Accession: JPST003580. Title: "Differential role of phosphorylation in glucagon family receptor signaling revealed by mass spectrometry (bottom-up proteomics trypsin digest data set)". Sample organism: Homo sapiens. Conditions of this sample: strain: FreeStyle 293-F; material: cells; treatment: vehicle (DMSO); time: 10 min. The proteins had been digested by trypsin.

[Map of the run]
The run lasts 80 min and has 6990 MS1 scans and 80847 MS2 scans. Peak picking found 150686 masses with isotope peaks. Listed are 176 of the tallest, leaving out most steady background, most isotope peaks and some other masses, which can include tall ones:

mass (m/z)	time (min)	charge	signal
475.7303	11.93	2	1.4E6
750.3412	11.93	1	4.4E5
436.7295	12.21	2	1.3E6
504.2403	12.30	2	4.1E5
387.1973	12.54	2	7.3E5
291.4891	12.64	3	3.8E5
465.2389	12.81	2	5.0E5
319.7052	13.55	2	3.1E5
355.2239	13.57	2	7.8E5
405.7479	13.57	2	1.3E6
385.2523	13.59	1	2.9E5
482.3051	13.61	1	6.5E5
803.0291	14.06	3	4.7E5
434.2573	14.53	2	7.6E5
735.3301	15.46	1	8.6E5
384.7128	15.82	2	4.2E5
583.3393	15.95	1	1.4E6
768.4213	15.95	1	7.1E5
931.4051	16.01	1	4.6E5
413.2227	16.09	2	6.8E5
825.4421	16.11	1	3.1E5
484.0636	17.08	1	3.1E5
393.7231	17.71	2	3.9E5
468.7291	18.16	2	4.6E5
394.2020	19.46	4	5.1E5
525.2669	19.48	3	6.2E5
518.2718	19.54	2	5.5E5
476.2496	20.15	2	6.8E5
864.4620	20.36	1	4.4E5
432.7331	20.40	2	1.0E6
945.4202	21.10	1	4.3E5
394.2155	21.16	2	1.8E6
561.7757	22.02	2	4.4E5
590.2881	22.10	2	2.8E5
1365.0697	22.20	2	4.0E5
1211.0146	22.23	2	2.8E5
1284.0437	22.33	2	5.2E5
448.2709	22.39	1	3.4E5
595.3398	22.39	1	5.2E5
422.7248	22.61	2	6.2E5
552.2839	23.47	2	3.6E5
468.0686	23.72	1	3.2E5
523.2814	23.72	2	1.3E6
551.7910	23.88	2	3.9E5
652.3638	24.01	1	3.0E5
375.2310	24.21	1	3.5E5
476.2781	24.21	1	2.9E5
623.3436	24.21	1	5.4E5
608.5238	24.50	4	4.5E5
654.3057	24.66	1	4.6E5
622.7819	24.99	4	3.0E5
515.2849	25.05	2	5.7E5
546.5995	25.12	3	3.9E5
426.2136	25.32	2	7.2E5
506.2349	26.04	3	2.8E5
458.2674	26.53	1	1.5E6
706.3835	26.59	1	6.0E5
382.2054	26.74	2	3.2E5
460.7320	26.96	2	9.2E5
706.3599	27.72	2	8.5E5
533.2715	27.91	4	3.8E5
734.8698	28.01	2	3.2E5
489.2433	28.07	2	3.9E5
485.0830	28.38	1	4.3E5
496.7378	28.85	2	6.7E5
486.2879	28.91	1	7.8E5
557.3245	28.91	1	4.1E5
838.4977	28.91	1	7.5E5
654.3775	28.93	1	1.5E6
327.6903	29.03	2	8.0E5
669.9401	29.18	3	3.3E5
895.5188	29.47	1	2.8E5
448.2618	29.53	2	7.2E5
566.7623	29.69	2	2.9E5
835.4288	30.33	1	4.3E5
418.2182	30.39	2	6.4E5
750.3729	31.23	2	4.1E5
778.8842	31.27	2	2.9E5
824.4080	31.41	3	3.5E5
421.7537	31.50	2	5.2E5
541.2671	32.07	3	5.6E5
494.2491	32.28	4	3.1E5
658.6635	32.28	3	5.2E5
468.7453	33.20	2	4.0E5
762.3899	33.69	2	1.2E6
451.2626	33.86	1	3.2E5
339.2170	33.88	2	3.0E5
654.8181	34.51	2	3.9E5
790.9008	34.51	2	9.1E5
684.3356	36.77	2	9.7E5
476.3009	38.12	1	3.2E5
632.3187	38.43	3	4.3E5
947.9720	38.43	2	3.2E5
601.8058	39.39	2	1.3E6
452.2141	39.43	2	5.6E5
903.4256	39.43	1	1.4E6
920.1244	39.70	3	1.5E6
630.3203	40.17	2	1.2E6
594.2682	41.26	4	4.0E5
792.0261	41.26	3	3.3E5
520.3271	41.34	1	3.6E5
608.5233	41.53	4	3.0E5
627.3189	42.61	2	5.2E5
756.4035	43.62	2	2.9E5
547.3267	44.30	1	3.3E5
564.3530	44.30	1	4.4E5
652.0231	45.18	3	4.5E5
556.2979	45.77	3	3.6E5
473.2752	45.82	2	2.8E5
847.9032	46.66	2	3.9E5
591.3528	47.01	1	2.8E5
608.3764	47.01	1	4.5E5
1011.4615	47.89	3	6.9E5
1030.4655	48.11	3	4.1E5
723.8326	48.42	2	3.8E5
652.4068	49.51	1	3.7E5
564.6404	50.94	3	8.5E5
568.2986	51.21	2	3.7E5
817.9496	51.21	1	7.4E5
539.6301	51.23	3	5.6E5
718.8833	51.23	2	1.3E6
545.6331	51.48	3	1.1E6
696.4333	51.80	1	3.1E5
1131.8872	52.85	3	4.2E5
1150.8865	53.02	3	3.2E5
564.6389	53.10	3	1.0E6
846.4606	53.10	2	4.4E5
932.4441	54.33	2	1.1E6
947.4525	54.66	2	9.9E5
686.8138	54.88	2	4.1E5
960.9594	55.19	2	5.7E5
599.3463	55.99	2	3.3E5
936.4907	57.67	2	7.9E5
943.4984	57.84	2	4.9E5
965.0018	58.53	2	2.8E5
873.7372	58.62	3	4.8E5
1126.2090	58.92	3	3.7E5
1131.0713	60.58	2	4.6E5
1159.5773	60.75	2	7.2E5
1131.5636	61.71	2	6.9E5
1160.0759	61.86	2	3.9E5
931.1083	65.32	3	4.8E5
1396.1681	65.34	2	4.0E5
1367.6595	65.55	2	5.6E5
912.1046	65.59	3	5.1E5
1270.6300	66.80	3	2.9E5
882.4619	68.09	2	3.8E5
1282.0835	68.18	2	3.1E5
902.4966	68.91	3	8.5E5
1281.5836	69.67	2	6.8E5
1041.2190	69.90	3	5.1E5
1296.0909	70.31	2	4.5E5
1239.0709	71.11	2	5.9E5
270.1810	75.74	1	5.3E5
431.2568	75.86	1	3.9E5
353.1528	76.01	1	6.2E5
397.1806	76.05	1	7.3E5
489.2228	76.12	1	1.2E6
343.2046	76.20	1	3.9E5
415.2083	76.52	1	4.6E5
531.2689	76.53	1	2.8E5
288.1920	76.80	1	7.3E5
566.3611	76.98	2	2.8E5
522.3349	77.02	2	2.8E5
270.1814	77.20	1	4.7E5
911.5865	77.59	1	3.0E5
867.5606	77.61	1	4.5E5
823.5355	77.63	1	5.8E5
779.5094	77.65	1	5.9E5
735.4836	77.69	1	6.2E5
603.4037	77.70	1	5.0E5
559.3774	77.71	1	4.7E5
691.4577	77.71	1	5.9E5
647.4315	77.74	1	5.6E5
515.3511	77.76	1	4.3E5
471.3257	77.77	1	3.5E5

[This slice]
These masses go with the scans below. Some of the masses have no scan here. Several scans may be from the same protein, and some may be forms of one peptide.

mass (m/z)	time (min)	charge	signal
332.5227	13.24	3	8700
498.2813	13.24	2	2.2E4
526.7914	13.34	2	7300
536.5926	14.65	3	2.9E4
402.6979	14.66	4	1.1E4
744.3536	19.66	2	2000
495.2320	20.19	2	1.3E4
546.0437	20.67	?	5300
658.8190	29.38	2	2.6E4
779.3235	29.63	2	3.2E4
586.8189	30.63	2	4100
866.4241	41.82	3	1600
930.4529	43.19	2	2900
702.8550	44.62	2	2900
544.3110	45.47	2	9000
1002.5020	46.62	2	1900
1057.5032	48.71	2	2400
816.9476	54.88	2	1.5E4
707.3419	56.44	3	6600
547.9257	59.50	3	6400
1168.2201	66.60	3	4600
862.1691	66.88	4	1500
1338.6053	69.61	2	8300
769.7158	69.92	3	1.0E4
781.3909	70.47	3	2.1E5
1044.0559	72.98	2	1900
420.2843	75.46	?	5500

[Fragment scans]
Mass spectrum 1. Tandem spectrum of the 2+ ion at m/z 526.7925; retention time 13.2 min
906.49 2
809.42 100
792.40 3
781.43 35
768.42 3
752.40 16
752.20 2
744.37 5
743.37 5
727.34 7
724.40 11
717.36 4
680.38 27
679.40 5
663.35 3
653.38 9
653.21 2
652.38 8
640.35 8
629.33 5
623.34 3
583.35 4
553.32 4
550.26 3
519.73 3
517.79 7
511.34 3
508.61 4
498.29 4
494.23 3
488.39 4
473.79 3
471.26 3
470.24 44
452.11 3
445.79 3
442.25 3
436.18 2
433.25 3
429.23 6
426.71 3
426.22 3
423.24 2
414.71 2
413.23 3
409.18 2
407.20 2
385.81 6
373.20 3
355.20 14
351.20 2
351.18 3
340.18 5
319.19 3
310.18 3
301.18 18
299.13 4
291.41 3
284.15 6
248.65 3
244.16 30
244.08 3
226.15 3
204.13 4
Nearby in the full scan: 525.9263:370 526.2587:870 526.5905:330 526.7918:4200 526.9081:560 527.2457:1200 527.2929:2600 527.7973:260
Candidate peptides:
- [Carbamidomethyl]-ARGQPLEPK, probability 60%
What each peak is: b7 = 809.42, b4 = 470.24, a7 = 781.43, y2 = 244.16, b6 = 680.38, y3-H2O = 355.20, prec-H2O++ = 517.79, b5++ = 284.15, int PLE = 340.18, y5 = 583.35, y3 = 373.20, b6-NH3 = 663.35, y7 = 768.42, a4 = 442.25, b7-NH3 = 792.40, b8 = 906.49

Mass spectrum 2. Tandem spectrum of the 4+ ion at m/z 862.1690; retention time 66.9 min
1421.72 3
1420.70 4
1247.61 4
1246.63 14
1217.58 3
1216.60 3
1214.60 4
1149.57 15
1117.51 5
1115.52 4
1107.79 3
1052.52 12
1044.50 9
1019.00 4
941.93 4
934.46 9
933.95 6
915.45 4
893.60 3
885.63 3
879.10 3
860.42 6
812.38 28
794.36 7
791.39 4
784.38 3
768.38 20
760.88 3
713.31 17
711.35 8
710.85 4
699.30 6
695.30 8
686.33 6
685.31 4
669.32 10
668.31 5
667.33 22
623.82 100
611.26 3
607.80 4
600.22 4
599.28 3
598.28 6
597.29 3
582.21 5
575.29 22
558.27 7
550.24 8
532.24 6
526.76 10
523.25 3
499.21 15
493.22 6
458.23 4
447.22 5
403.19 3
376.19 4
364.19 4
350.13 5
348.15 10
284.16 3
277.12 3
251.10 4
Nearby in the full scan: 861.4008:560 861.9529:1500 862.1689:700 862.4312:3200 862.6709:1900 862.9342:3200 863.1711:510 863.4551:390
Candidate peptides:
- SYIEGYVPSQADVAVFEAVSSPPPADLC[Carbamidomethyl]HALR, probability 90%
What each peak is: y11++ = 623.82, b7 = 812.38, y10++ = 575.29, y12++ = 667.33, b6 = 713.31, int PSQAD = 499.21, y10 = 1149.57, y11 = 1246.63, y9 = 1052.52, y9++ = 526.76, y17++ iso1 = 934.46, b6-H2O = 695.30, b5 = 550.24, b7-H2O = 794.36, int PSQADV = 598.28, b5-H2O = 532.24, y17++ = 933.95, b4 = 493.22, y16++ = 860.42, int YVPS = 447.22, int EGY = 350.13, b3 = 364.19, y13++ = 710.85, a6 = 685.31, b2 = 251.10, y19++ = 1019.00, y13 = 1420.70, int VPS = 284.16, y23-H2O++ = 1216.60, int FE = 277.12, a7 = 784.38

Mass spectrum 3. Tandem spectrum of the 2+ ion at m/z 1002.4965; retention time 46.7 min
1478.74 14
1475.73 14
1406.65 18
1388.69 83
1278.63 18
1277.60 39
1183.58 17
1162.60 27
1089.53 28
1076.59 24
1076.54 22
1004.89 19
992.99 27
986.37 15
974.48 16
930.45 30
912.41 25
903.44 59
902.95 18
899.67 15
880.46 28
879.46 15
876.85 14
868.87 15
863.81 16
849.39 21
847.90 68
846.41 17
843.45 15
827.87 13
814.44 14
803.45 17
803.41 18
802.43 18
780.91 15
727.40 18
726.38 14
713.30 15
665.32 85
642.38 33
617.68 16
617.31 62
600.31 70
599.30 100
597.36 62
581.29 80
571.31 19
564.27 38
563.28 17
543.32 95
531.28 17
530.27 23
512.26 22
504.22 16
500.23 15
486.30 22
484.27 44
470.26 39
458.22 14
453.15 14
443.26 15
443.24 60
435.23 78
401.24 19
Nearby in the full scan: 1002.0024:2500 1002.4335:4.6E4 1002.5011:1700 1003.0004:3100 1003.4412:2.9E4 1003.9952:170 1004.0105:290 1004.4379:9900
Candidate peptides:
- ILQEIESTDTAC[Carbamidomethyl]VGPTLR via the M+1 peak, probability 85%
What each peak is: y5 = 543.32, b5 = 597.36, b4 = 484.27, y12 = 1277.60, y6 = 642.38, y10 = 1089.53, prec-H2O++ = 992.99, y4 = 486.30, y13 = 1406.65, y7 = 802.43, b11-H2O = 1183.58, int QEIE = 500.23

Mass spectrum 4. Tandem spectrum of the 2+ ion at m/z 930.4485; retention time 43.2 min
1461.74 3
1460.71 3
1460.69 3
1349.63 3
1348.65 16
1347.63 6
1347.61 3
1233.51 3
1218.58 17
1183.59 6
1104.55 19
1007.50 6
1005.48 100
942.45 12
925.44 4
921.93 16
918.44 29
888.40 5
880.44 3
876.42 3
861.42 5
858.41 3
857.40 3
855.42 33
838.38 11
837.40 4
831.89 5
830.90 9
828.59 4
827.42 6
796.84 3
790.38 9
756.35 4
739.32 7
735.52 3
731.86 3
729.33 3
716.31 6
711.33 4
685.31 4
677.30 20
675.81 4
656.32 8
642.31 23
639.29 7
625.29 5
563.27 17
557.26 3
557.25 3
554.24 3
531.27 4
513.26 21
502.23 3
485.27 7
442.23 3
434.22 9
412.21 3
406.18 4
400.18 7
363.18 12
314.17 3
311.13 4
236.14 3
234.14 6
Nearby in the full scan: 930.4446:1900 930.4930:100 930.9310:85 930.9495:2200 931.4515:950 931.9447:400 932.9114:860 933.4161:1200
Candidate peptides:
- AQAELENVSGALNEAESK, probability 99%
What each peak is: y10 = 1005.48, b8 = 855.42, y9 = 918.44, b6 = 642.31, b5 = 513.26, y6 = 677.30, y11 = 1104.55, y12 = 1218.58, y5 = 563.27, prec-NH3++ = 921.93, b9 = 942.45, y3 = 363.18, b8-NH3 = 838.38, y4 = 434.22, y16++ = 830.90, y7 = 790.38, a5 = 485.27, b7-NH3 = 739.32, b4 = 400.18, a8 = 827.42, y2 = 234.14, y13 = 1347.63, b12 = 1183.59, y8 = 861.42, b8-H2O = 837.40, b7 = 756.35, y14 = 1460.71, int AEL = 314.17

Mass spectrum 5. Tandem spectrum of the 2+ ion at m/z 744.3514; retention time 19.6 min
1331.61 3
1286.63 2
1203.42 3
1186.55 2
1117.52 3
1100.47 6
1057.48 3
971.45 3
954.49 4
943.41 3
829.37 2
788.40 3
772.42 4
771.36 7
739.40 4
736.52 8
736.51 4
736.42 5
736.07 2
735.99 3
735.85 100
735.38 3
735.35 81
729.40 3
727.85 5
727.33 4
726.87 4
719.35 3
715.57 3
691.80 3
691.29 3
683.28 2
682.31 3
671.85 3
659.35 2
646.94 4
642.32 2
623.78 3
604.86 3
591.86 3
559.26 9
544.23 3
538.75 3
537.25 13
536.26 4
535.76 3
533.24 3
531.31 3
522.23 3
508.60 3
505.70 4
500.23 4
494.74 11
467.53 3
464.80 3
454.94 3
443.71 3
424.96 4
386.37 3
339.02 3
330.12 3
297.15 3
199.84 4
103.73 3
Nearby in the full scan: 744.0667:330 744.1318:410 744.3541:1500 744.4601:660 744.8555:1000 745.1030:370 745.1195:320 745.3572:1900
Candidate peptides: no reliable match

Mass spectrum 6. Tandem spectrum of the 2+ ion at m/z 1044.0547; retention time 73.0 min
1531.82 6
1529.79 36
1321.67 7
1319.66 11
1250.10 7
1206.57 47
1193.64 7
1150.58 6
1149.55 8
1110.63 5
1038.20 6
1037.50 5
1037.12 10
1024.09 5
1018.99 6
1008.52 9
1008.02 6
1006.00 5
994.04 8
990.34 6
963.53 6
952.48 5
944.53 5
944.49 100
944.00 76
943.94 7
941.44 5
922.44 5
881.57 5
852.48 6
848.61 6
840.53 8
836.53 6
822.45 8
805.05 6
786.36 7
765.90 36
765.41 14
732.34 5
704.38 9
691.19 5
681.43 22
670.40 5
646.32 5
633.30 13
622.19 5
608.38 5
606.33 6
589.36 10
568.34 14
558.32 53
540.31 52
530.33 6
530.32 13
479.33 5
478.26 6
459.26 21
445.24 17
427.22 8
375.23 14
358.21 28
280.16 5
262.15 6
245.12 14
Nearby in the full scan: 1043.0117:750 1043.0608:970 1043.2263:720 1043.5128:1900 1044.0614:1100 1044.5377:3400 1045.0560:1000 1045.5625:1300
Candidate peptides:
- TVPFLPLLGGC[Carbamidomethyl]IDDTILSR, probability 99%
What each peak is: y17++ iso1 = 944.49, y17++ = 944.00, b5 = 558.32, b5-H2O = 540.31, y11 = 1206.57, y14 = 1529.79, y3-NH3 = 358.21, int PFLPLL = 681.43, b4 = 445.24, y2-NH3 = 245.12, y3 = 375.23, y14++ = 765.41, y12 = 1319.66, y5 = 589.36, y6 = 704.38, y10 = 1149.55, y2 = 262.15, a5 = 530.33, b8 = 881.57, b3-H2O = 280.16

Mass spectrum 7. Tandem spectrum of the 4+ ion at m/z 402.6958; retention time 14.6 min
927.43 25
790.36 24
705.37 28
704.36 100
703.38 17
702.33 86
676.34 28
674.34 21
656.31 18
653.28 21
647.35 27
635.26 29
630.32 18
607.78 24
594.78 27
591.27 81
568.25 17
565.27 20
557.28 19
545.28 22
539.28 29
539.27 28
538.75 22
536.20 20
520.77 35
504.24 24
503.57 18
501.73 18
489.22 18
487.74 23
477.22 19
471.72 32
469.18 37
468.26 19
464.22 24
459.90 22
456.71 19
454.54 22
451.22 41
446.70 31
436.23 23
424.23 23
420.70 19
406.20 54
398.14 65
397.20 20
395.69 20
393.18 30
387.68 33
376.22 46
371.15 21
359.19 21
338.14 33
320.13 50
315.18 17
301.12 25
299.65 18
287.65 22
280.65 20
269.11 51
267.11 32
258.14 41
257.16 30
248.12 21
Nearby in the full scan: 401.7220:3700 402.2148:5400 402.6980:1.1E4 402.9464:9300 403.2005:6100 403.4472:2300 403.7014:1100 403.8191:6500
Candidate peptides:
- VMHEALHNHYTQK, probability 99%
What each peak is: y3 = 376.22, y2-NH3 = 258.14, y8++ = 520.77, y2-H2O = 257.16, y4 = 539.28, y5 = 676.34, y7 = 927.43, y7++ = 464.22, b10-H2O++ = 607.78, y11+++ = 459.90, y3-NH3 = 359.19, y6++ = 395.69, y12+++ = 503.57, b5 = 568.25

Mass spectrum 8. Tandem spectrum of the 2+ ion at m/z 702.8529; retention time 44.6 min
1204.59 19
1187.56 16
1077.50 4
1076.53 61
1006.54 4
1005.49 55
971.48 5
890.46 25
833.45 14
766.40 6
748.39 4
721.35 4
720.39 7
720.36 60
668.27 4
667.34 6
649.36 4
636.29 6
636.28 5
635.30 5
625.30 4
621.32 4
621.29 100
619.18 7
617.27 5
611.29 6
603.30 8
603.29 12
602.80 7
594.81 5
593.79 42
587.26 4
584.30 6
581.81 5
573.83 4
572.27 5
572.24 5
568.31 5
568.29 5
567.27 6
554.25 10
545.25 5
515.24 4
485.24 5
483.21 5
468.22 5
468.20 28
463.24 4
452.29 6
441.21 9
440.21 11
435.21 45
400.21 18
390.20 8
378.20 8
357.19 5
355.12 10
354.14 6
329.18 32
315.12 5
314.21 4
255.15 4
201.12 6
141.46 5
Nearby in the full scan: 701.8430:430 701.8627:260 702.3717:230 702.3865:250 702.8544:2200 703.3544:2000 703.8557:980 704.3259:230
Candidate peptides: unassigned

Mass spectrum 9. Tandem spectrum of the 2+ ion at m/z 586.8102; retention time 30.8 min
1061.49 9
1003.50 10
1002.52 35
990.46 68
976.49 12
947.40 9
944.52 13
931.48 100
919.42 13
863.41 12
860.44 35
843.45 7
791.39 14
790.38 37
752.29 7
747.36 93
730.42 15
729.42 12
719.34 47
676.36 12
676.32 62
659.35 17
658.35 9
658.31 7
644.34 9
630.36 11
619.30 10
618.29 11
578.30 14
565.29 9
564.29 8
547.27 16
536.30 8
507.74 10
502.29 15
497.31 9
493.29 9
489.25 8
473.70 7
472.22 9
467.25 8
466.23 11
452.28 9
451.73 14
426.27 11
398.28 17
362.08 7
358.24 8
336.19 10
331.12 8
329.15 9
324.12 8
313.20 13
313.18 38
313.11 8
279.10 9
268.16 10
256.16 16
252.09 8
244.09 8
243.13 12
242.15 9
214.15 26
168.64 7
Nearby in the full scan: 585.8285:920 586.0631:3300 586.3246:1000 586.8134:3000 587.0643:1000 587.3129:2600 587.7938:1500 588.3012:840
Candidate peptides:
- [Carbamidomethyl]-LAAIAESGVER, probability 85%
What each peak is: y9 = 931.48, y7 = 747.36, y6 = 676.32, b3 = 313.18, y8 = 860.44, y10 = 1002.52, a2 = 214.15, y5 = 547.27, prec-NH3++ = 578.30, b4 = 426.27, b2 = 242.15, b5 = 497.31, y6-H2O = 658.31

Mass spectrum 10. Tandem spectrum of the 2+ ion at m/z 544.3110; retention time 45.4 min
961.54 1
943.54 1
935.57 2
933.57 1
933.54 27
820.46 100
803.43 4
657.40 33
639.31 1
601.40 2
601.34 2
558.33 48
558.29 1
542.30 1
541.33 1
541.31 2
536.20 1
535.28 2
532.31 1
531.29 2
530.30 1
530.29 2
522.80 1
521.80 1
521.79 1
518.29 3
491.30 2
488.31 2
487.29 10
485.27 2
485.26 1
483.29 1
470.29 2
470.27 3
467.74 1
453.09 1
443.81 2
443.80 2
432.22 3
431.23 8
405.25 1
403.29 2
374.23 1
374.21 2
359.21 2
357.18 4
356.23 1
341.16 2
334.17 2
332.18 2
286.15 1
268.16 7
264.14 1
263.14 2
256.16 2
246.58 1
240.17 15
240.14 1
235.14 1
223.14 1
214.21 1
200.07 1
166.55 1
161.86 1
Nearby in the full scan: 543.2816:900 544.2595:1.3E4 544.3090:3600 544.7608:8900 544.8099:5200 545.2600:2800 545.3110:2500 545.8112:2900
Candidate peptides: not identified

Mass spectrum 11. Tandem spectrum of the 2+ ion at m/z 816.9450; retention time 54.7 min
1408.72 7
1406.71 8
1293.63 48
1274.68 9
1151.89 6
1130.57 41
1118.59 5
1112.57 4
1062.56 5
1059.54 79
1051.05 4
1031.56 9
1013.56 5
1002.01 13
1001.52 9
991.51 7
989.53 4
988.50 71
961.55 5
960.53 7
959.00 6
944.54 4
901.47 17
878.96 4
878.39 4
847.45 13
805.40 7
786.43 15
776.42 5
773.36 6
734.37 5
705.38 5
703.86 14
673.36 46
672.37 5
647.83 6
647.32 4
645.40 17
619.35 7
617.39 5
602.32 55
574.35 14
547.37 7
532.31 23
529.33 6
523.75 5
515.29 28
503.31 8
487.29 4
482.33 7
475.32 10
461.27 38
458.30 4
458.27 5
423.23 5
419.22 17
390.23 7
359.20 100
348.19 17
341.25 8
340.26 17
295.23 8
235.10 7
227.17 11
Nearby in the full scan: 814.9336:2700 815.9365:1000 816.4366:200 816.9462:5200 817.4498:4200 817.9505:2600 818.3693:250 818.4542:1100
Candidate peptides:
- LLIYAASDLASGVPSR, probability 99%
What each peak is: y3 = 359.20, y11 = 1059.54, y10 = 988.50, y6 = 602.32, y13 = 1293.63, y7 = 673.36, y12 = 1130.57, int LIYA = 461.27, y5 = 515.29, b6 = 645.40, b3 = 340.26, y9 = 901.47, int IYAA = 419.22, int IYA = 348.19, y8 = 786.43, y14++ = 703.86, b5 = 574.35, b8 = 847.45, b2 = 227.17, a4 = 475.32, b13 = 1274.68, b10 = 1031.56, y14 = 1406.71, b4 = 503.31, b9 = 960.53, int LIY = 390.23, y13++ iso1 = 647.83, y4 = 458.27, a6 = 617.39, b11 = 1118.59, b10-H2O = 1013.56, y12-H2O = 1112.57, y13++ = 647.32

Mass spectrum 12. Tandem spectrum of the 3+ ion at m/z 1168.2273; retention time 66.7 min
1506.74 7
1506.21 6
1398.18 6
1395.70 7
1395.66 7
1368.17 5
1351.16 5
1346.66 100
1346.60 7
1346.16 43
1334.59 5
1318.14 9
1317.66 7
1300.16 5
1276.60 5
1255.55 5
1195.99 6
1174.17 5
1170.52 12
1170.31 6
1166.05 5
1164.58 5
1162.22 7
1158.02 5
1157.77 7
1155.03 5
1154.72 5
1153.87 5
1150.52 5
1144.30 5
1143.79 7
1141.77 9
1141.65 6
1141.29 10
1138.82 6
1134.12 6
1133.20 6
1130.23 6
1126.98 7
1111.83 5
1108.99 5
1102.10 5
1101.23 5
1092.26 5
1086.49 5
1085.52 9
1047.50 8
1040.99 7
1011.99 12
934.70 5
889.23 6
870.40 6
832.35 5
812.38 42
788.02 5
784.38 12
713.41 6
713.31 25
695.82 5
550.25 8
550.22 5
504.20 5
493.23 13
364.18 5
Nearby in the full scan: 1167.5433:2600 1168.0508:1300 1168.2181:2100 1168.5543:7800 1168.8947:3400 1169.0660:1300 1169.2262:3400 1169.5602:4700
Candidate peptides:
- SYIEGYVPSQADVAVFEAVSSPPPADLC[Carbamidomethyl]H[Carbamidomethyl]ALR, probability 25%
- SYIEGYVPSQADVAVFEAVSSPPPAD[Carbamidomethyl]LC[Carbamidomethyl]HALR, probability 5%
- SYIEGYVPSQADVAVFE[Carbamidomethyl]AVSSPPPADLC[Carbamidomethyl]HALR, probability 5%
What each peak is under the best match: y25++ iso1 = 1346.66, y25++ = 1346.16, b7 = 812.38, b6 = 713.31, b4 = 493.23, a7 = 784.38, y18++ = 1011.99, b5 = 550.25, prec-H2O+++ = 1162.22, y26++ = 1395.70

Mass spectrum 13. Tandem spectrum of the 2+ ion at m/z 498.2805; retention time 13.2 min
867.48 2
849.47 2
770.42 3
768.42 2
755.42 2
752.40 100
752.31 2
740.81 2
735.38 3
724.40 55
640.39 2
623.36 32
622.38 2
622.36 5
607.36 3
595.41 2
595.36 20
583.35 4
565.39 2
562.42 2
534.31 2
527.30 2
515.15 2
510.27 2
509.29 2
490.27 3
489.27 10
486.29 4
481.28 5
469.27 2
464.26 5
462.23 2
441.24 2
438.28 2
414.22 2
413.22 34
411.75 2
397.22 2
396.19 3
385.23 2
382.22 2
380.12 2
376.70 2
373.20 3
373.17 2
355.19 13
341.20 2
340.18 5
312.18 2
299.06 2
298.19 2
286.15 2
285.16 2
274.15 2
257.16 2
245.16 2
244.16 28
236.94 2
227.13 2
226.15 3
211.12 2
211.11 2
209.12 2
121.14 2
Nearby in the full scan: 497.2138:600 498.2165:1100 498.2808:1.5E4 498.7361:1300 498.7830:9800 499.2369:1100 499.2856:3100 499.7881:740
Candidate peptides:
- ARGQPLEPK, probability 99%
What each peak is: b7 = 752.40, a7 = 724.40, b4 = 413.22, b6 = 623.36, y2 = 244.16, a6 = 595.36, y3-H2O = 355.19, prec-H2O++ = 489.27, y5 = 583.35, y4 = 486.29, b4-NH3 = 396.19, b7-NH3 = 735.38, y3 = 373.20, b7++ = 376.70, y7 = 768.42, b2-NH3 = 211.12, b6++ = 312.18, b3 = 285.16, a4 = 385.23, b8 = 849.47, y4-NH3 = 469.27, b5 = 510.27

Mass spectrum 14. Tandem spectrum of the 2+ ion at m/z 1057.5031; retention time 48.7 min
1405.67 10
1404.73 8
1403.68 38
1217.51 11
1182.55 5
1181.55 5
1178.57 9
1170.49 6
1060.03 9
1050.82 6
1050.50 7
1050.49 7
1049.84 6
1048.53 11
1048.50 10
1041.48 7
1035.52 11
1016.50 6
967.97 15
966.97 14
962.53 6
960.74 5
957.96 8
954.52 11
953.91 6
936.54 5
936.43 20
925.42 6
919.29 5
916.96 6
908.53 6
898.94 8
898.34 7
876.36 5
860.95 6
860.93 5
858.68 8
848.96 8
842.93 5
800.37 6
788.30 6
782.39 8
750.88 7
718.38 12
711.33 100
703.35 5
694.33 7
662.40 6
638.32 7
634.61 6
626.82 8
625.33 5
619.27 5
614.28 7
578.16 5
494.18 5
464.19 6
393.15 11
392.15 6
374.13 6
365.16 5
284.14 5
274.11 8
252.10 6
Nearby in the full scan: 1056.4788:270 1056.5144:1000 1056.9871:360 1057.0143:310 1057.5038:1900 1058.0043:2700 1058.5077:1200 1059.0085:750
Candidate peptides:
- LGHPEALSAGTGSPQPPSFTY, probability 90%
What each peak is: y6 = 711.33, b15 = 1403.68, y8 = 936.43, b20++ = 966.97, b7 = 718.38, prec-H2O++ = 1048.50, b13 = 1178.57, b20-H2O++ = 957.96, y5 = 614.28, b14++ = 638.32, b16++ = 750.88, b11-H2O = 1016.50, y11 = 1181.55, y11 iso1 = 1182.55, b18++ = 842.93

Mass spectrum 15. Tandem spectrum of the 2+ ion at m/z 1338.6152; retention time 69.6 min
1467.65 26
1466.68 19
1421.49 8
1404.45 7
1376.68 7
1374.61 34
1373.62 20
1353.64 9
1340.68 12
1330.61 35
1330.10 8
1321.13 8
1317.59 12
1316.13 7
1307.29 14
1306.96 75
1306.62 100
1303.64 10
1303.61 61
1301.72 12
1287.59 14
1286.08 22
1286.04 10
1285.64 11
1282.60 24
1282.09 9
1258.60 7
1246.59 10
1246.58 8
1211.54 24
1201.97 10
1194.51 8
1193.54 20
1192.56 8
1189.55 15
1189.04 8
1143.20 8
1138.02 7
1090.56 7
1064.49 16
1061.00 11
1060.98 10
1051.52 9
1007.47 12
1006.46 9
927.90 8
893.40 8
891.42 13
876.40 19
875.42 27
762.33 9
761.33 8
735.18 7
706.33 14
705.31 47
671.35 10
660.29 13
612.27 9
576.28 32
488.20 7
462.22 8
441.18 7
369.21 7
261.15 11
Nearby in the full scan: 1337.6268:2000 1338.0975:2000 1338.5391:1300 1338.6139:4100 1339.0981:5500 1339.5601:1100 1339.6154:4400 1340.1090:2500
Candidate peptides:
- SVSLTC[Carbamidomethyl]MINGFYPSDISVEWEKN, probability 90%
What each peak is: y11 = 1303.61, y5 = 705.31, y4 = 576.28, y22-H2O++ = 1286.08, b11-NH3 = 1193.54, b12 = 1373.62, y12 = 1466.68, y10-NH3 = 1189.55, y7 = 891.42, b9 = 1006.46, b7-H2O = 761.33, b11-H2O = 1192.56, prec-NH3++ = 1330.10, b4-H2O = 369.21

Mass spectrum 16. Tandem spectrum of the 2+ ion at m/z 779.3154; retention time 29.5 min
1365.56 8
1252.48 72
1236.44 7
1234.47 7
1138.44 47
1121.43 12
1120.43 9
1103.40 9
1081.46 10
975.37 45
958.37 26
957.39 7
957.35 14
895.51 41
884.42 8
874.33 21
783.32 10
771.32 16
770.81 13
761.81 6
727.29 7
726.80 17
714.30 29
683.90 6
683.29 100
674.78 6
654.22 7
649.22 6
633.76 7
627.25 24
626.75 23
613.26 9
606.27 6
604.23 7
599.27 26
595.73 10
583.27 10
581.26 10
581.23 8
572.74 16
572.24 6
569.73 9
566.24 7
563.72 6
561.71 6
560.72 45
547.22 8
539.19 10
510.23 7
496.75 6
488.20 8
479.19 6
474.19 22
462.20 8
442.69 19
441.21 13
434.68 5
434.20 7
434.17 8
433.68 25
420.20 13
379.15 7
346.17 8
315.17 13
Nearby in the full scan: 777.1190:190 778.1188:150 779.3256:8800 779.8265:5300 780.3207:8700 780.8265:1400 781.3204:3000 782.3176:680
Candidate peptides:
- TPQNSADC[Carbamidomethyl]TYNLSS, probability 90%
What each peak is: b11 = 1252.48, b10 = 1138.44, b9 = 975.37, b7 = 714.30, b6 = 599.27, b8 = 874.33, prec-NH3++ iso1 = 771.32, b9-H2O = 957.35, prec-NH3++ = 770.81, y4 = 420.20, b4 = 441.21, b10-H2O iso1 = 1121.43, y5 = 583.27, b6-H2O = 581.26, int PQNSAD = 613.26, b10-H2O = 1120.43, b12 = 1365.56, b5-H2O = 510.23, b11-H2O = 1234.47, y5-NH3 = 566.24

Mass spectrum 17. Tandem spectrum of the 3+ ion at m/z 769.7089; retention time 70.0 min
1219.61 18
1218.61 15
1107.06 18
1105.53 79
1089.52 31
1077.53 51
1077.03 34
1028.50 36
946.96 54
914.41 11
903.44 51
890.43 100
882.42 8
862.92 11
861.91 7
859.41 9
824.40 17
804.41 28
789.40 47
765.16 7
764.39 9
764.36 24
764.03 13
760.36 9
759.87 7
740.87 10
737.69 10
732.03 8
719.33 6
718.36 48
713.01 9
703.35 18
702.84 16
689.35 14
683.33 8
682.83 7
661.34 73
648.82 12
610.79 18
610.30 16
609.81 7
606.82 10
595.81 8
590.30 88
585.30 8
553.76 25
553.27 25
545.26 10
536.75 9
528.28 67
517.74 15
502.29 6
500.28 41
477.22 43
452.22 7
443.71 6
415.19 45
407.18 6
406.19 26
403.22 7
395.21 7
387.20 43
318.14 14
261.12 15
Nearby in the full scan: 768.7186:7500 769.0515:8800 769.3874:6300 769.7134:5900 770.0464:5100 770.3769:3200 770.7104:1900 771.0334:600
Candidate peptides:
- NNWIFIDE[Carbamidomethyl]EQAFGVRGQAR, probability 35%
What each peak is: y15++ = 890.43, y16++ = 946.96, b7 = 903.44, b8 = 1089.52, prec-NH3+++ iso1 = 764.36, y12++ iso1 = 703.35, y11 iso1 = 1219.61, y12++ = 702.84, y11 = 1218.61, prec-NH3+++ = 764.03, y13++ = 760.36, y11++ = 609.81

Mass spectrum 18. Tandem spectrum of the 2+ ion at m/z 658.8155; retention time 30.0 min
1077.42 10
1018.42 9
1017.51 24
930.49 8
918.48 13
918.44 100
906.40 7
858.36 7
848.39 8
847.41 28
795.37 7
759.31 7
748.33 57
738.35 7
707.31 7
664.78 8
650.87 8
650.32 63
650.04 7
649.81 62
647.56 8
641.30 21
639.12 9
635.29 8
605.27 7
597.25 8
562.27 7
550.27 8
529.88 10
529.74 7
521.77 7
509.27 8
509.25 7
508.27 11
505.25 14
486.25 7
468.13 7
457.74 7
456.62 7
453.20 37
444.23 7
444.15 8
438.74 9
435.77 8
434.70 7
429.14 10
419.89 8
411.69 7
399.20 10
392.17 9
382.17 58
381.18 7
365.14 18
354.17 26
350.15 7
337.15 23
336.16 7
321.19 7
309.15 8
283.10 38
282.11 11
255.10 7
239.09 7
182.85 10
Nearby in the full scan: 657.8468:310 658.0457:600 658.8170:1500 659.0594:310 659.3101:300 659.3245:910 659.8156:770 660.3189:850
Candidate peptides: unknown

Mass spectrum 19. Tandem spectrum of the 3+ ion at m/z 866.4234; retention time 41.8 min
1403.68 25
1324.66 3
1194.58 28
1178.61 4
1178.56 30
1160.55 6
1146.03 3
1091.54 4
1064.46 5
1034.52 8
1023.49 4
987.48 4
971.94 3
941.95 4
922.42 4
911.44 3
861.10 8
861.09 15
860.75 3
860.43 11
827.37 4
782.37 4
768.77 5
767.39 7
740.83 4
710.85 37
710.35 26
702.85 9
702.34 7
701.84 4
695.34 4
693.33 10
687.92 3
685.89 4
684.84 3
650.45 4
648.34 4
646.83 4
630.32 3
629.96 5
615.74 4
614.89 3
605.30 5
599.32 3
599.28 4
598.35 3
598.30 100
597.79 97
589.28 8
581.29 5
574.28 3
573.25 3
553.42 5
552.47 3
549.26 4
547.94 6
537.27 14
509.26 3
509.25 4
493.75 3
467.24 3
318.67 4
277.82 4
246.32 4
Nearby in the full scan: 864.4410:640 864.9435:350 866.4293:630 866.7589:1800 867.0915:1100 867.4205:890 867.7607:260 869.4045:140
Against scan 14, this peptide measures about 483.26 Da heavier. Recurring here: that scan's b13 and b15. Shifted by that mass: that scan's y6 to 1194.58 (y10 here).
Candidate peptides:
- LGHPEALSAGTGSPQPPSFTYAQQR, probability 90%
What each peak is: y10++ iso1 = 598.30, y10++ = 597.79, y12++ iso1 = 710.85, b13 = 1178.56, y10 = 1194.58, y12++ = 710.35, b15 = 1403.68, b12-H2O++ = 537.27, prec-H2O+++ = 860.43, b15-H2O++ = 693.33, b15++ iso1 = 702.85, b11 = 1034.52, y10-NH3++ = 589.28, b15++ = 702.34, b13-H2O = 1160.55, b6 = 605.30, y14++ = 782.37, b12 = 1091.54, y9++ = 549.26, y20-H2O++ = 1023.49, y12-NH3++ = 701.84, prec-NH3+++ = 860.75, b10++ = 467.24

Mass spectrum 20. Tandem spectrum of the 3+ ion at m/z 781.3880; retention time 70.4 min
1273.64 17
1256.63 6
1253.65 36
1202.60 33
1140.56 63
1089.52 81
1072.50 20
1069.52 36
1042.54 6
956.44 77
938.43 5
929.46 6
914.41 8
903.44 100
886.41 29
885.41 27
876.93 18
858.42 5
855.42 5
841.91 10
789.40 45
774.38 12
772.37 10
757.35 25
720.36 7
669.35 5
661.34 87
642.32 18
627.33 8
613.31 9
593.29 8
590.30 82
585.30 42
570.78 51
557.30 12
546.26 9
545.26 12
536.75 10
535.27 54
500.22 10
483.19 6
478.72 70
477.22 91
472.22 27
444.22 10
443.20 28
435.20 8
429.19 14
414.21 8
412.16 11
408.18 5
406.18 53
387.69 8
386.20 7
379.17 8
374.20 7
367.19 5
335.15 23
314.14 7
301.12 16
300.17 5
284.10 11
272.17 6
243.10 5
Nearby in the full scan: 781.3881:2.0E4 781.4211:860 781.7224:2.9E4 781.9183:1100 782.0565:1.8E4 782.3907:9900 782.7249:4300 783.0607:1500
Candidate peptides:
- LNNALGEEVEALISELC[Carbamidomethyl]KPNE, probability 50%
What each peak is: y9 = 1089.52, b11 = 1140.56, b10 = 1069.52, b12 = 1253.65, y10 = 1202.60, y9-NH3 = 1072.50, y11 = 1273.64, y9++ = 545.26, y9-NH3++ = 536.75, y10-NH3++ = 593.29, y11-NH3 = 1256.63

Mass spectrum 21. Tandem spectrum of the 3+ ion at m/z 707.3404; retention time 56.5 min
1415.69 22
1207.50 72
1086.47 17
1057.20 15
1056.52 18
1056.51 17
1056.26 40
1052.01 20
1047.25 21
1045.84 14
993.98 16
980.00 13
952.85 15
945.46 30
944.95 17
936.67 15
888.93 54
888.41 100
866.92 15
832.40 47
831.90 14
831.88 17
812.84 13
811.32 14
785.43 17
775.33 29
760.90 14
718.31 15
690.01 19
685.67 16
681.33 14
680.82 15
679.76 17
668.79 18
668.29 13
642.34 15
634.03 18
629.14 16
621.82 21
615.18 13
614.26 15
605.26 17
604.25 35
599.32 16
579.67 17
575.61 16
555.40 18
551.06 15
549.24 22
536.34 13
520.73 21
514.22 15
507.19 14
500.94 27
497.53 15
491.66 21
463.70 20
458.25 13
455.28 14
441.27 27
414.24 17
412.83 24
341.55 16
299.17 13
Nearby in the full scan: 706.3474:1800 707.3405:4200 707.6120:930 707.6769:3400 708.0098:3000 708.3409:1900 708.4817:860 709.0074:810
Candidate peptides:
- [Carbamidomethyl]-SSILLDVKPWDDETDMAK, probability 35%
What each peak is: y15++ = 888.41, y10 = 1207.50, y10++ = 604.25, y13++ = 775.33, b7 = 785.43, y16++ = 944.95, y14++ = 831.90, b4 = 458.25, y11++ = 668.29

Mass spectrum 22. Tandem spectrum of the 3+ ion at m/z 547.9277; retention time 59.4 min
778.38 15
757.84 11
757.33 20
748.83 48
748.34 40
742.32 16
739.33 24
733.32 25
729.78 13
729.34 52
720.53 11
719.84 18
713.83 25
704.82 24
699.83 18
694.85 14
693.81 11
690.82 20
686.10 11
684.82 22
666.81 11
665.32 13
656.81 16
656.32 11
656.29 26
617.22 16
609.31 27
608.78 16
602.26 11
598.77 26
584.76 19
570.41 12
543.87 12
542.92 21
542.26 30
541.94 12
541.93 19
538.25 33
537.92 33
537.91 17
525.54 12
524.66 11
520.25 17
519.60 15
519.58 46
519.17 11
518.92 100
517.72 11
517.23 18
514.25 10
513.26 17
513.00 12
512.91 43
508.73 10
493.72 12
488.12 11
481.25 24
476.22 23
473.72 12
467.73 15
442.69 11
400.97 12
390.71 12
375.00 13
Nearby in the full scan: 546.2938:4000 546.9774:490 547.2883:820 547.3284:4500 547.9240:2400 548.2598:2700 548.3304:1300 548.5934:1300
Candidate peptides: unknown

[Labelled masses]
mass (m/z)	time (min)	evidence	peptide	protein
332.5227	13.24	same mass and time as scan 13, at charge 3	ARGQPLEPK	-
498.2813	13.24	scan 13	ARGQPLEPK	-
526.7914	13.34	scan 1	[Carbamidomethyl]-ARGQPLEPK (uncertain)	-
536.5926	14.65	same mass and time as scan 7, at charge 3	VMHEALHNHYTQK	-
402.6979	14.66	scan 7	VMHEALHNHYTQK	-
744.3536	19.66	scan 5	no label	-
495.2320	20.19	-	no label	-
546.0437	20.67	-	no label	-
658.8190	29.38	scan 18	no label	-
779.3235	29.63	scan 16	TPQNSADC[Carbamidomethyl]TYNLSS	-
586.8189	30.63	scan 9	[Carbamidomethyl]-LAAIAESGVER	PSMB6
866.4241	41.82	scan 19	LGHPEALSAGTGSPQPPSFTYAQQR	ZYX
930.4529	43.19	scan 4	AQAELENVSGALNEAESK	MYH14
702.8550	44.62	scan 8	no label	-
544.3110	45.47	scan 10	no label	-
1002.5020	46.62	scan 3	ILQEIESTDTAC[Carbamidomethyl]VGPTLR via the M+1 peak	EXOC6
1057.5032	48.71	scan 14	LGHPEALSAGTGSPQPPSFTY	ZYX
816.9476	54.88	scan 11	LLIYAASDLASGVPSR	-
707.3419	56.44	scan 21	[Carbamidomethyl]-SSILLDVKPWDDETDMAK (only a guess)	EEF1B2, if the peptide is right
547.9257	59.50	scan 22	no label	-
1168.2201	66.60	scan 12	SYIEGYVPSQADVAVFEAVSSPPPADLC[Carbamidomethyl]H[Carbamidomethyl]ALR (only a guess)	EEF1B2, if the peptide is right
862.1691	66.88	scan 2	SYIEGYVPSQADVAVFEAVSSPPPADLC[Carbamidomethyl]HALR	EEF1B2
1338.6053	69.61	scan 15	SVSLTC[Carbamidomethyl]MINGFYPSDISVEWEKN	-
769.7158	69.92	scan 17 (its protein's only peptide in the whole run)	NNWIFIDE[Carbamidomethyl]EQAFGVRGQAR (only a guess)	PRRC2B, if the peptide is right (rests on one peptide)
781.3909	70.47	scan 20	LNNALGEEVEALISELC[Carbamidomethyl]KPNE (uncertain)	SHROOM3, if the peptide is right
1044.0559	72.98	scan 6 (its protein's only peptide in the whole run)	TVPFLPLLGGC[Carbamidomethyl]IDDTILSR	MRPL10 (rests on one peptide)
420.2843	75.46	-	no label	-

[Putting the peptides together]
- Scans 14 and 19: 2 peptides of Zyxin (ZYX, Q15942). These scans cover residues 296-320 of its 572 residues.